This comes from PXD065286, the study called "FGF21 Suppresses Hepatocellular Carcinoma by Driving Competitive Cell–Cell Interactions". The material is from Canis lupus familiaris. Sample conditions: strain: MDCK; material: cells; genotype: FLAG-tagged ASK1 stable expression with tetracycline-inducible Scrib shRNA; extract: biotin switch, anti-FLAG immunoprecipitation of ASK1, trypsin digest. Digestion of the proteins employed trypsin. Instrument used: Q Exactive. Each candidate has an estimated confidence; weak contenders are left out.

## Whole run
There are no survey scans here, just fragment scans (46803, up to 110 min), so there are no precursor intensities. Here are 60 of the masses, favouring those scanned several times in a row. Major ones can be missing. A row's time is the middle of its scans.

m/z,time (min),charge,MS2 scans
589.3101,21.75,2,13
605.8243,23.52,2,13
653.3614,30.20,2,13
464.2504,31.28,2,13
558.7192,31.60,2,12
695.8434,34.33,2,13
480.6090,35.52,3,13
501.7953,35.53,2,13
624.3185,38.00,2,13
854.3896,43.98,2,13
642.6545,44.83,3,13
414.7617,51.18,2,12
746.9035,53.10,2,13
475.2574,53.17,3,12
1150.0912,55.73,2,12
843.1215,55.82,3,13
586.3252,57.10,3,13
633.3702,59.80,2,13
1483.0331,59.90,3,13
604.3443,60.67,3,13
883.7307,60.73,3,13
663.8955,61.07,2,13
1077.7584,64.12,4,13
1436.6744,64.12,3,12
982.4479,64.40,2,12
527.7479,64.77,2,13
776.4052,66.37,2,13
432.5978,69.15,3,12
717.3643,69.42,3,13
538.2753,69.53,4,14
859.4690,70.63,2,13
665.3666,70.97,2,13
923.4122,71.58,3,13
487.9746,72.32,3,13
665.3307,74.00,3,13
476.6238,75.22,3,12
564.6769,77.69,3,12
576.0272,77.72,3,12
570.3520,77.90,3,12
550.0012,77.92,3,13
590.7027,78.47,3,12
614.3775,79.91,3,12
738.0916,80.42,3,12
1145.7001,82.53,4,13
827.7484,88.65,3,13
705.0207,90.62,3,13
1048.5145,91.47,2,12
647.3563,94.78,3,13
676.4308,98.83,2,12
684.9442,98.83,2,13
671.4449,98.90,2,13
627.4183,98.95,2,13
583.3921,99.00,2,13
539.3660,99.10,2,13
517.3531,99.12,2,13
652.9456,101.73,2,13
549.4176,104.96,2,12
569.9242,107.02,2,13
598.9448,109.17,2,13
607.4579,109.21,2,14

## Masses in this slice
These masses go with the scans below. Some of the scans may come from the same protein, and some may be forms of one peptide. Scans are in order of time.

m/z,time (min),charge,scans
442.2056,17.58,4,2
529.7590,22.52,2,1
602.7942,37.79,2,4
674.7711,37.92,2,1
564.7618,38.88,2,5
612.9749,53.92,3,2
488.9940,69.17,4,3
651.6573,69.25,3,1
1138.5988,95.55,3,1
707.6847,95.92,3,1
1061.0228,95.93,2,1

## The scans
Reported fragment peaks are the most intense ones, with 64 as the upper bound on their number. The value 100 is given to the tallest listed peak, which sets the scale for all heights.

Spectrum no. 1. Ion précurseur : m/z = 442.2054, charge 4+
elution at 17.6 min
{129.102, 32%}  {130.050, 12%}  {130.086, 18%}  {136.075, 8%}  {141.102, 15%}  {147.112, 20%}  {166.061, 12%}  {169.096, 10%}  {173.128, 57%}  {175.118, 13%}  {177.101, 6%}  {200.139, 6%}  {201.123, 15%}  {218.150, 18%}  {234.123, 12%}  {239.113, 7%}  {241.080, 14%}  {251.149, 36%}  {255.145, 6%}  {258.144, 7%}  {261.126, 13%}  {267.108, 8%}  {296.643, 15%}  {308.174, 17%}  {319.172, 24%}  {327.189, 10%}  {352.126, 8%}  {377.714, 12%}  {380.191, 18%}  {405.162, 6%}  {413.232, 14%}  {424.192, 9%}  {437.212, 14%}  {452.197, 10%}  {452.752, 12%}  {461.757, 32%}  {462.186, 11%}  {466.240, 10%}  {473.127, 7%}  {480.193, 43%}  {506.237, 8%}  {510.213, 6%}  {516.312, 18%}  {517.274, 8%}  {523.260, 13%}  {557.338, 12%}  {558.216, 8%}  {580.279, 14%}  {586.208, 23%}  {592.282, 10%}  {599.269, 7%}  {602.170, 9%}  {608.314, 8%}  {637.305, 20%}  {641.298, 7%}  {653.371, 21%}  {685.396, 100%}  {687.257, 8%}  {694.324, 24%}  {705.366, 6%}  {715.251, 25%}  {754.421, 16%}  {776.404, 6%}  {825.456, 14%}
Matched peaks: 251.149 = b2, 129.102 = y1-H2O, 461.757 = y9(2+), 715.251 = b6, 586.208 = b5, 653.371 = y6, 147.112 = y1, 380.191 = b3, 130.086 = y1-NH3, 218.150 = y2, 516.312 = y5, 308.174 = y9(3+), 754.421 = y7, 201.123 = y2-NH3, 825.456 = y8, 413.232 = y8(2+), 437.212 = b4, 377.714 = y7(2+), 452.752 = y9-H2O(2+), 327.189 = y6(2+), 592.282 = internal PATHNA, 424.192 = internal ATHN, 687.257 = a6, 517.274 = y10-H2O(2+), 558.216 = a5, 473.127 = internal HEGC[+45.9877], 200.139 = y2-H2O
Possible peptides: {"IHEGC[+45.9877]EEPATHNALAK": 0.90}
Protein: Clathrin heavy chain (CLTC, A0A8C0MFZ6)
Probably co-isolated: HGGGGGGFGGGGFGSR, charge 3, m/z 440.86; its peaks: 175.118 = y1, 319.172 = y3, 466.240 = y4, 480.193 = b7, 523.260 = y5, 580.279 = y6, 637.305 = y7, 694.324 = y8

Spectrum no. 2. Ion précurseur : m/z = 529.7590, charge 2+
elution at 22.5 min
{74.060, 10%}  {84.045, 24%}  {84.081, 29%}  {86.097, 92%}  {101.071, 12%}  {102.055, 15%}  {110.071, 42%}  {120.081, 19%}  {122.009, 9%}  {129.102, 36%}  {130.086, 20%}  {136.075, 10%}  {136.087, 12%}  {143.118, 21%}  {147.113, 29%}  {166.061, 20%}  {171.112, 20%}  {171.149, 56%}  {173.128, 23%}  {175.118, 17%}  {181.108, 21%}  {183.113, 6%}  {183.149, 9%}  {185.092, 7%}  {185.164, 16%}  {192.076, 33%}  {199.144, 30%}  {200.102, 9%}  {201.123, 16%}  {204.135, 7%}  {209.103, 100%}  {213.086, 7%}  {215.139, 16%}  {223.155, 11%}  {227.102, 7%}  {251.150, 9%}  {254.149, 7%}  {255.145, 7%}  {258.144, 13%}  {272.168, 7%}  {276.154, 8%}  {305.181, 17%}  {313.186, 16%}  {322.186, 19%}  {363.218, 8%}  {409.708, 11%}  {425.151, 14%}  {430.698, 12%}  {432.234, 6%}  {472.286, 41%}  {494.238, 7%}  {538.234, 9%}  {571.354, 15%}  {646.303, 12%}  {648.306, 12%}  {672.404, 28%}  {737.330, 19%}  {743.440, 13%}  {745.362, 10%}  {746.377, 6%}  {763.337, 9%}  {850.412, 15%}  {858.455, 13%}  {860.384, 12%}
Matched peaks: 209.103 = b2, 86.097 = imm. L/I, 110.071 = imm. H, 129.102 = y1-H2O, 84.081 = imm. K-NH3, 147.113 = y1, 84.045 = imm. E-H2O, 181.108 = a2, 130.086 = y1-NH3, 322.186 = b3, 737.330 = y6, 313.186 = internal IAQ, 102.055 = imm. E, 850.412 = y7, 425.151 = y3, 258.144 = y2-H2O, 101.071 = imm. Q, 538.234 = y4, 276.154 = y2, 494.238 = y8(2+)
Possible peptides: {"AHIAQLC[+45.9877]EK": 0.90}
Protein: Clathrin heavy chain (CLTC, A0A8C0MFZ6)
Probably co-isolated: VTPDTDWAR, charge 2, m/z 530.76; its peaks: 175.118 = y1, 201.123 = b2, 432.234 = y3, 648.306 = y5, 763.337 = y6, 860.384 = y7

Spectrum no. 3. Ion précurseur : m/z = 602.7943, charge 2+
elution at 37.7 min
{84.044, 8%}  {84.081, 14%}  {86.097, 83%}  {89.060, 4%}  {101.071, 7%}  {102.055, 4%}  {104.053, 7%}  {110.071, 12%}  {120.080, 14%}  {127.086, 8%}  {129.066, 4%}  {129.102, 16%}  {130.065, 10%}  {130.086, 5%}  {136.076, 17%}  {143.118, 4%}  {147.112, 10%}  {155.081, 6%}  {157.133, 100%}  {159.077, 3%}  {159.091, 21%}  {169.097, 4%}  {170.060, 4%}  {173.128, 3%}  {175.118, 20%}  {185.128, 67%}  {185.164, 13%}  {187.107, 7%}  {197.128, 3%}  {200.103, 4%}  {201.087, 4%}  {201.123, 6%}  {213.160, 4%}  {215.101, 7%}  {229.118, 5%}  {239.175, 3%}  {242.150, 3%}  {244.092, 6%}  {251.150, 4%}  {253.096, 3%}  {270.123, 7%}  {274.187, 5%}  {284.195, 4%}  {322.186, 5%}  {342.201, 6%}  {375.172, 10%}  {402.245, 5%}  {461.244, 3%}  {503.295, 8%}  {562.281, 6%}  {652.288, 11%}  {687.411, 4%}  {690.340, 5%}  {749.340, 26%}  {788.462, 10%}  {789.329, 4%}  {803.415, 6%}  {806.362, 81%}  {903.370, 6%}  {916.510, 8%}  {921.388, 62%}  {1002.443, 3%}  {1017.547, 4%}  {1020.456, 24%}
Matched peaks: 157.133 = a2, 86.097 = imm. L/I, 806.362 = y7, 185.128 = b2, 921.388 = y8, 749.340 = y6, 1020.456 = y9, 175.118 = y1, 185.164 = internal LV-CO, 652.288 = y5, 375.172 = y6(2+), 84.044 = imm. Q-NH3, 503.295 = y4, 127.086 = internal GP-CO, 101.071 = imm. Q, 215.101 = internal VD, 187.107 = internal VD-CO, 903.370 = y8-H2O, 155.081 = internal GP, 402.245 = y3, 274.187 = y2, 213.160 = internal LV, 789.329 = y7-NH3, 284.195 = b3, 1002.443 = y9-H2O
Possible peptides: {"ALVDGPC[+45.9877]TQVR": 0.90}
Protein: Large ribosomal subunit protein eL14 (A0A8C0T7F9)

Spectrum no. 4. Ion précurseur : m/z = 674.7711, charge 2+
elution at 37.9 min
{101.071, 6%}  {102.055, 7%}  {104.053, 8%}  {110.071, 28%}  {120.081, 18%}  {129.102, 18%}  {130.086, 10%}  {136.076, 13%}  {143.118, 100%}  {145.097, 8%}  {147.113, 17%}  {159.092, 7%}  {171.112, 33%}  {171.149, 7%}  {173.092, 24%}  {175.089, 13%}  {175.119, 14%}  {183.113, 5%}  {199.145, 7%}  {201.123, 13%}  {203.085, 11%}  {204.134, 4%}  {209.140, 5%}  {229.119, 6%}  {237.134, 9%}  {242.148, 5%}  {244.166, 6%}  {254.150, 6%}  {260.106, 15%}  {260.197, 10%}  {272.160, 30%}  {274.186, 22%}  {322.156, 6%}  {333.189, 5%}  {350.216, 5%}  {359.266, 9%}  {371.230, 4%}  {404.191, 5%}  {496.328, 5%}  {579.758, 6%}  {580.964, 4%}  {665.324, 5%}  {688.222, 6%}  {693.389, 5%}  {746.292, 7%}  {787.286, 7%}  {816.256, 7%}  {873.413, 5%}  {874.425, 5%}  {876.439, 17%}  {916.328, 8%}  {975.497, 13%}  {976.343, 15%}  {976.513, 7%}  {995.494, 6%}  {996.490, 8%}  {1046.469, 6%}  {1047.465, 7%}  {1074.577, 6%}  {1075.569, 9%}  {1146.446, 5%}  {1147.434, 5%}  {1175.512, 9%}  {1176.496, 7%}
Matched peaks: 976.343 = y8, 260.106 = b3, 175.119 = y1, 136.076 = imm. Y, 175.089 = a2, 203.085 = b2, 104.053 = imm. M, 746.292 = y6, 333.189 = y3, 1146.446 = y10
Possible peptides: {"MAGIDDC[+45.9877]YTSAR": 0.90}
Protein: Small ribosomal subunit protein uS5 (RPS2, A0A8C0RPG9)

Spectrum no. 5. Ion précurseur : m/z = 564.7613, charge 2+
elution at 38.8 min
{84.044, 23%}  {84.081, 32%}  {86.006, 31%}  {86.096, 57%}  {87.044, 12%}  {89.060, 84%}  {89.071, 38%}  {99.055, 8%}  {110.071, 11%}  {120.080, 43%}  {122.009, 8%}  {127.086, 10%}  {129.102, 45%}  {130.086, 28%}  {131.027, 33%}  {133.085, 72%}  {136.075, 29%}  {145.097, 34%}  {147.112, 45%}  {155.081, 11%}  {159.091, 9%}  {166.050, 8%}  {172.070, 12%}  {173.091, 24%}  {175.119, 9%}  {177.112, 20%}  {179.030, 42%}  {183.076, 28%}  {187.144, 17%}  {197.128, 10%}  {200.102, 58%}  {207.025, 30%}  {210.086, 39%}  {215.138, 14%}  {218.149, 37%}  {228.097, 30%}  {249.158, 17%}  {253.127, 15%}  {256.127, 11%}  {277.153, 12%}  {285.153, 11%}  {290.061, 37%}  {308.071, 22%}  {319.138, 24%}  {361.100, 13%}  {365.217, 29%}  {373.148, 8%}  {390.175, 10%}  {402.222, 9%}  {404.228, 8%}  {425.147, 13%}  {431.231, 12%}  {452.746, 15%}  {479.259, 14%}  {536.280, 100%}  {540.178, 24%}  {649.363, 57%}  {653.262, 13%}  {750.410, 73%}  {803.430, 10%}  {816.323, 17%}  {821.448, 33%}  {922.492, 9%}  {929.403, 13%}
Matched peaks: 536.280 = y5, 750.410 = y7, 86.096 = imm. L/I, 649.363 = y6, 129.102 = y1-H2O, 147.112 = y1, 120.080 = imm. F, 179.030 = a2, 290.061 = b3-H2O, 218.149 = y2, 145.097 = internal TA-CO, 821.448 = y8, 84.081 = imm. K-NH3, 207.025 = b2, 365.217 = y3, 130.086 = y1-NH3, 173.091 = internal TA, 319.138 = internal GNF, 308.071 = b3, 187.144 = internal TL-CO, 452.746 = y9-H2O(2+), 215.138 = internal TL, 479.259 = y4, 361.100 = b4-H2O, 172.070 = internal GN, 155.081 = internal TA-H2O, 285.153 = internal LGN, 803.430 = y8-H2O, 390.175 = internal GNFA, 197.128 = internal TL-H2O, 922.492 = y9, 402.222 = y8-H2O(2+)
Possible peptides: {"GC[+45.9877]TATLGNFAK": 0.90}
Protein: Small ribosomal subunit protein uS5 (RPS2, A0A8C0RPG9)

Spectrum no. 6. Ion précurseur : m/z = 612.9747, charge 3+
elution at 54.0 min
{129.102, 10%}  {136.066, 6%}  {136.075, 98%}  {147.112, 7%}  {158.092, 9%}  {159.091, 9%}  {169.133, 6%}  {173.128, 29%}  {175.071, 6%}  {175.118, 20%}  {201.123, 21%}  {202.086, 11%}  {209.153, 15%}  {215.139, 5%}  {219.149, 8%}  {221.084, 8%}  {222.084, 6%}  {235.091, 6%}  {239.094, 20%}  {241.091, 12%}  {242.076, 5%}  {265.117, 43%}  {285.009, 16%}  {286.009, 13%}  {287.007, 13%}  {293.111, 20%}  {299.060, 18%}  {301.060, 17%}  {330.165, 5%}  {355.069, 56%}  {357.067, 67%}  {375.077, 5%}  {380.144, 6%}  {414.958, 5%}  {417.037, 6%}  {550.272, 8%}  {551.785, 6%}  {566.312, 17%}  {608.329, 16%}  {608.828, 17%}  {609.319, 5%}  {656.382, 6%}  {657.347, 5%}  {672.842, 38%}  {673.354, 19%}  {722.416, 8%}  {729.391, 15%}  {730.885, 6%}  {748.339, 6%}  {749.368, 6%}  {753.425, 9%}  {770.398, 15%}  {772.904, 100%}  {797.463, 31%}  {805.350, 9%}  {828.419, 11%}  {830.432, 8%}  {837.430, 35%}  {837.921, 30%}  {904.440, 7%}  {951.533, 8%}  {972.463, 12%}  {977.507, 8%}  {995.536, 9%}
Matched peaks: 772.904 = y13(2+), 136.075 = imm. Y, 265.117 = a2, 672.842 = y11(2+), 837.430 = y14(2+), 797.463 = y7, 173.128 = internal SL-CO, 201.123 = internal SL, 175.118 = y1, 293.111 = b2, 608.828 = y10(2+) 13C, 608.329 = y10(2+), 729.391 = y12(2+), 828.419 = y14-H2O(2+), 158.092 = y1-NH3, 380.144 = b3, 551.785 = y9(2+), 330.165 = internal ESL
Possible peptides: {"YESLELC[+45.9877]RPVLQQGR": 0.90}
Protein: Clathrin heavy chain (CLTC, A0A8C0MFZ6)

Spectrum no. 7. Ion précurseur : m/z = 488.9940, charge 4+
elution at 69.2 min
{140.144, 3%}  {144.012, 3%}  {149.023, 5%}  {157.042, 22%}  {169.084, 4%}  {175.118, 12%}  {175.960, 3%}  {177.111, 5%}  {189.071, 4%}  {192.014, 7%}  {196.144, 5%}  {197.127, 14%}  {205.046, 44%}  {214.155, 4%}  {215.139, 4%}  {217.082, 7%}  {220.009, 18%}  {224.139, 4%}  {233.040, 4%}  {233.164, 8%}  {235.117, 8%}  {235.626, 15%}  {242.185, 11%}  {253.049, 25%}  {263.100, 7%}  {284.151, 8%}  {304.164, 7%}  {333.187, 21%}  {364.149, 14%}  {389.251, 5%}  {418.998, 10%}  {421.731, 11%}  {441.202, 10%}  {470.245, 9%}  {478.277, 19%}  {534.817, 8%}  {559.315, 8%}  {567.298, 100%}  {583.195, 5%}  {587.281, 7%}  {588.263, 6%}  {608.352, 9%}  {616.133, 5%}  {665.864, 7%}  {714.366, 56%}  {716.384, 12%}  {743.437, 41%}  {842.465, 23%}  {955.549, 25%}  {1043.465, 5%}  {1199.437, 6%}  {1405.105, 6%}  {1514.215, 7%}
Matched peaks: 567.298 = y5, 714.366 = y6, 955.549 = y8, 253.049 = a2, 842.465 = y7, 333.187 = y3, 478.277 = y8(2+), 235.626 = y4(2+), 364.149 = internal TDF, 197.127 = internal LT-H2O, 175.118 = y1, 716.384 = y12(2+), 242.185 = internal LK, 421.731 = y7(2+), 470.245 = y4, 608.352 = y10(2+), 534.817 = y9(2+), 284.151 = y5(2+), 235.117 = internal PH, 263.100 = internal DF, 665.864 = y11(2+), 217.082 = internal TD, 389.251 = internal LKF, 215.139 = internal LT
Possible peptides: {"C[+45.9877]MQLTDFILKFPHSAR": 0.90}
Protein: Large ribosomal subunit protein eL14 (A0A8C0T7F9)

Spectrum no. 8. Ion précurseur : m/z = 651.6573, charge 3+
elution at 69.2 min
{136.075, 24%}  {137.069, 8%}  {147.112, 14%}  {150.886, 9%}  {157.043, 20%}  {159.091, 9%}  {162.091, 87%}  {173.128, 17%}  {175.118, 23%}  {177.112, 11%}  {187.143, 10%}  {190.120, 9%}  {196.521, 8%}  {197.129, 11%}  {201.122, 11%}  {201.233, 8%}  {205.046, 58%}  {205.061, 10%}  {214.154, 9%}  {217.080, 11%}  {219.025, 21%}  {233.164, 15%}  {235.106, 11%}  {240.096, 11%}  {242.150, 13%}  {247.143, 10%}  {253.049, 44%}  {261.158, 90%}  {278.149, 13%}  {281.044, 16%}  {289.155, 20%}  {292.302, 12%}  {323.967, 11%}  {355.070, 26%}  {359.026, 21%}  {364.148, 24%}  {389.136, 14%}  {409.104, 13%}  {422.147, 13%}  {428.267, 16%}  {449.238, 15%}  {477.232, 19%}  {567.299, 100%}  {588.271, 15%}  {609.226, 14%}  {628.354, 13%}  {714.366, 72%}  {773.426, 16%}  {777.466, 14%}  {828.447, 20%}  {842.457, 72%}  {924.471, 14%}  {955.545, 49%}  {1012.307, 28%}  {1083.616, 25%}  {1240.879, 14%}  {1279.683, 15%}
The same neutral mass as scan 7, in a different charge state and at about the same time. The peaks in common include scan 7's y1, y5, y6, y7 and y8.
Matched peaks: 567.299 = y5, 842.457 = y7, 714.366 = y6, 955.545 = y8, 253.049 = a2, 364.148 = internal TDF, 175.118 = y1, 828.447 = y14-NH3(2+), 477.232 = internal LTDF, 281.044 = b2, 409.104 = b3
Possible peptides: {"C[+45.9877]MQLTDFILKFPHSAR": 0.90}
Protein: Large ribosomal subunit protein eL14 (A0A8C0T7F9)

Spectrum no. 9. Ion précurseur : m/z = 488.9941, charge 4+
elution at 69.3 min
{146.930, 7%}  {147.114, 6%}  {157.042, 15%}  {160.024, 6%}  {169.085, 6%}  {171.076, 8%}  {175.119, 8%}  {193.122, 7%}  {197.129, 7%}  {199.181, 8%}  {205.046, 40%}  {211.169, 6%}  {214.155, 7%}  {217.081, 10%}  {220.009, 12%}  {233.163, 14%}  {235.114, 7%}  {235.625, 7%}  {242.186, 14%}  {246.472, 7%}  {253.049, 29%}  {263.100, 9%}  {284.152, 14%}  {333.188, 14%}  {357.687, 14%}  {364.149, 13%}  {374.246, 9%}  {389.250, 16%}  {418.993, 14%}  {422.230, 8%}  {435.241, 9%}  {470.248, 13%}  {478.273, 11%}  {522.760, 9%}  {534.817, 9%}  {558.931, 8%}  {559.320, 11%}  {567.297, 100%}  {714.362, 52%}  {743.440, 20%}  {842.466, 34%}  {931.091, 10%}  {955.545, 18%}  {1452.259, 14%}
Same precursor as scan 7 and at about the same time. The peaks in common include scan 7's y4(2+), y5, y5(2+), y6, y7, y8, y8(2+) and y9(2+).
Matched peaks: 567.297 = y5, 714.362 = y6, 842.466 = y7, 253.049 = a2, 955.545 = y8, 284.152 = y5(2+), 242.186 = internal LK, 333.188 = y3, 357.687 = y6(2+), 470.248 = y4, 364.149 = internal TDF, 478.273 = y8(2+), 217.081 = internal TD, 374.246 = internal FIL, 263.100 = internal DF, 534.817 = y9(2+), 175.119 = y1, 235.625 = y4(2+)
Possible peptides: {"C[+45.9877]MQLTDFILKFPHSAR": 0.90}
Protein: Large ribosomal subunit protein eL14 (A0A8C0T7F9)

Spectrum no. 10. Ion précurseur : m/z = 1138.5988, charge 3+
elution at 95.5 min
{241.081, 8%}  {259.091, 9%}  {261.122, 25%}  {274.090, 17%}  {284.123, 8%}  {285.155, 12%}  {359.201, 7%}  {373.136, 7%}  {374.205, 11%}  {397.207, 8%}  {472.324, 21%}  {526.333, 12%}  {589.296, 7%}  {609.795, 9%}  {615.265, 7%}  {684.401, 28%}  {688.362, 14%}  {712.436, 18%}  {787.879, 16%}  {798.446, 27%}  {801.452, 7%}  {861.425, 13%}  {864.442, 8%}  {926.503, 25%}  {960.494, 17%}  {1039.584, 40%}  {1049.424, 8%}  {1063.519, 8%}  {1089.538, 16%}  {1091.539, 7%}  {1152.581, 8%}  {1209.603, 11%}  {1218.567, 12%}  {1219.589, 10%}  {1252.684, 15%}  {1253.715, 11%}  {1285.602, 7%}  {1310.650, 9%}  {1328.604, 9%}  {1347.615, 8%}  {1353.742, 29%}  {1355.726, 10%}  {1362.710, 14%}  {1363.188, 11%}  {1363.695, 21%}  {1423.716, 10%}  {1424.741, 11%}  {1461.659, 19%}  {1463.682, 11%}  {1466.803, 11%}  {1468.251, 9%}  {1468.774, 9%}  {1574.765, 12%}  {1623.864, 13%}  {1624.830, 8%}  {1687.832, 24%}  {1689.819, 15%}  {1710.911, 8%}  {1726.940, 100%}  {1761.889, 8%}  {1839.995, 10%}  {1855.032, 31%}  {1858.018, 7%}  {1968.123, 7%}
Matched peaks: 1726.940 = y15, 1039.584 = y9, 1353.742 = y12, 684.401 = y6, 798.446 = y7, 926.503 = y8, 261.122 = internal PY, 1687.832 = b15, 472.324 = y4, 1461.659 = b13, 712.436 = b7, 960.494 = b9, 1089.538 = b10, 787.879 = b14(2+), 1252.684 = y11, 688.362 = internal PYITNV, 861.425 = b8, 526.333 = b5, 1574.765 = b14, 285.155 = internal GQV, 1218.567 = b11, 374.205 = internal IPY, 1466.803 = y13, 609.795 = b11(2+), 259.091 = internal EE, 397.207 = internal PDLA, 1347.615 = b12, 241.081 = internal EE-H2O, 589.296 = internal PYITN, 373.136 = internal EEN
Possible peptides: {"KGQVLSVC[+45.9877]VEEENIIPYITNVLQNPDLALR": 0.90}
Protein: Clathrin heavy chain (CLTC, A0A8C0MFZ6)

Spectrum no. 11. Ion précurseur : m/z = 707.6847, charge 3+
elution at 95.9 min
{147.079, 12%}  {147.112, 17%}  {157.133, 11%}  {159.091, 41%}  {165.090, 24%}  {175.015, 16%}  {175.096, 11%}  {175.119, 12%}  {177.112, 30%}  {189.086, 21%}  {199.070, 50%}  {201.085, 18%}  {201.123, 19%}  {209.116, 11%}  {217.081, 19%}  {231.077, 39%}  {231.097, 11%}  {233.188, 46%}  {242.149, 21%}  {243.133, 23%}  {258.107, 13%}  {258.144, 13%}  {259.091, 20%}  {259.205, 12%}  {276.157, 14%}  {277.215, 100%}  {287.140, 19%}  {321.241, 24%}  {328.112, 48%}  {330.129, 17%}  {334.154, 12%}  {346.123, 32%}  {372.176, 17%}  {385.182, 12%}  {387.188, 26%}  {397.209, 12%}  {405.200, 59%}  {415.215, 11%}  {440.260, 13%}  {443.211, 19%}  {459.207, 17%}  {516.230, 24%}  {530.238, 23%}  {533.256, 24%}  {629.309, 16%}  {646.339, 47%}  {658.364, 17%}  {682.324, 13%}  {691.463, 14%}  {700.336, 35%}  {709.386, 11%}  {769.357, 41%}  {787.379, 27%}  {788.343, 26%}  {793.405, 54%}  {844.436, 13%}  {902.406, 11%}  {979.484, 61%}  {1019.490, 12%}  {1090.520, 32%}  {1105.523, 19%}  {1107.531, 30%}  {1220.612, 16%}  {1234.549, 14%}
Matched peaks: 979.484 = y7, 405.200 = y3, 793.405 = y6, 199.070 = b2-H2O, 328.112 = b3-H2O, 646.339 = y5, 159.091 = imm. W, 1090.520 = y8-NH3, 346.123 = b3, 1107.531 = y8, 788.343 = b7, 387.188 = y3-H2O, 516.230 = y4-NH3, 533.256 = y4, 243.133 = internal EL, 530.238 = b5, 189.086 = a2, 242.149 = internal LQ, 259.091 = internal EE, 217.081 = b2, 443.211 = internal ELAE, 201.085 = internal AE, 459.207 = b4, 147.112 = y1, 658.364 = y10-H2O(2+), 372.176 = internal EEL, 330.129 = internal AEE, 629.309 = y5-NH3, 1220.612 = y9, 276.157 = y2, 258.144 = y2-H2O, 258.107 = internal QE, 334.154 = internal WF, 397.209 = y6(2+), 231.097 = internal TE, 415.215 = internal TELA
Possible peptides: {"DTELAEELLQWFLQEEK": 0.99}
Protein: Clathrin heavy chain (CLTC, A0A8C0MFZ6)

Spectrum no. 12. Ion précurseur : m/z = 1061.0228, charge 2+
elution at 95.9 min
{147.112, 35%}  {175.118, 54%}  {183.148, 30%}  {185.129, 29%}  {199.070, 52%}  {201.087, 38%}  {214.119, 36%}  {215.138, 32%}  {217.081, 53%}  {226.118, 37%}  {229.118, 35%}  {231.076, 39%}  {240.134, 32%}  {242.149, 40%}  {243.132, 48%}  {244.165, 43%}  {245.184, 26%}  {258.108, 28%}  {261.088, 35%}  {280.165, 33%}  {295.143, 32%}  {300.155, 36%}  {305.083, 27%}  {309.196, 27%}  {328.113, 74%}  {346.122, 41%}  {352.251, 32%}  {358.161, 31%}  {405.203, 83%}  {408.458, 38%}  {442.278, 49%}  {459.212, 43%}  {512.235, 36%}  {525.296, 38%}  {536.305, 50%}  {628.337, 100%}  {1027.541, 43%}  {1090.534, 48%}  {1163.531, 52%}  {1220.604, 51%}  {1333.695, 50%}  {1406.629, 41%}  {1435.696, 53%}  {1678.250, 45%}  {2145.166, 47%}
Same neutral mass as scan 11, in a different charge state and at about the same time. Recurring here: scan 11's b2, b3, b4, y1 and y3.
Matched peaks: 628.337 = y5-H2O, 405.203 = y3, 328.113 = b3-H2O, 217.081 = b2, 199.070 = b2-H2O, 1333.695 = y10, 1090.534 = y8-NH3, 459.212 = b4, 346.122 = b3, 512.235 = b5-H2O, 147.112 = y1
Possible peptides: {"DTELAEELLQWFLQEEK": 0.90}
Protein: Clathrin heavy chain (CLTC, A0A8C0MFZ6)

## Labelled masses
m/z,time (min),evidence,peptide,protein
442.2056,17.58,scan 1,IHEGC[+45.9877]EEPATHNALAK,CLTC
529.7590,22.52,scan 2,AHIAQLC[+45.9877]EK,CLTC
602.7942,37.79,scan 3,ALVDGPC[+45.9877]TQVR,Large ribosomal subunit protein eL14 (A0A8C0T7F9)
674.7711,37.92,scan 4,MAGIDDC[+45.9877]YTSAR,RPS2
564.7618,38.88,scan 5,GC[+45.9877]TATLGNFAK,RPS2
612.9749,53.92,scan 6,YESLELC[+45.9877]RPVLQQGR,CLTC
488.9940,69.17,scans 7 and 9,C[+45.9877]MQLTDFILKFPHSAR,Large ribosomal subunit protein eL14 (A0A8C0T7F9)
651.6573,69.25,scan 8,C[+45.9877]MQLTDFILKFPHSAR,Large ribosomal subunit protein eL14 (A0A8C0T7F9)
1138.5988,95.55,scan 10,KGQVLSVC[+45.9877]VEEENIIPYITNVLQNPDLALR,CLTC
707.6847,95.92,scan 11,DTELAEELLQWFLQEEK,CLTC
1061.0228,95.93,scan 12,DTELAEELLQWFLQEEK,CLTC

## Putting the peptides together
- Scans 1, 2, 6, 10, 11 and 12: 5 peptides of Clathrin heavy chain (CLTC, A0A8C0MFZ6). These scans cover residues 321-350, 430-444, 611-619, 866-881 and 1546-1562 of its 1682 residues.
- Scans 3, 7, 8 and 9: 2 peptides of Large ribosomal subunit protein eL14 (A0A8C0T7F9). These scans cover residues 137-147 and 155-170 of its 311 residues.
- Scans 4 and 5: 2 peptides of Small ribosomal subunit protein uS5 (RPS2, A0A8C0RPG9). These scans cover residues 216-238 of its 293 residues.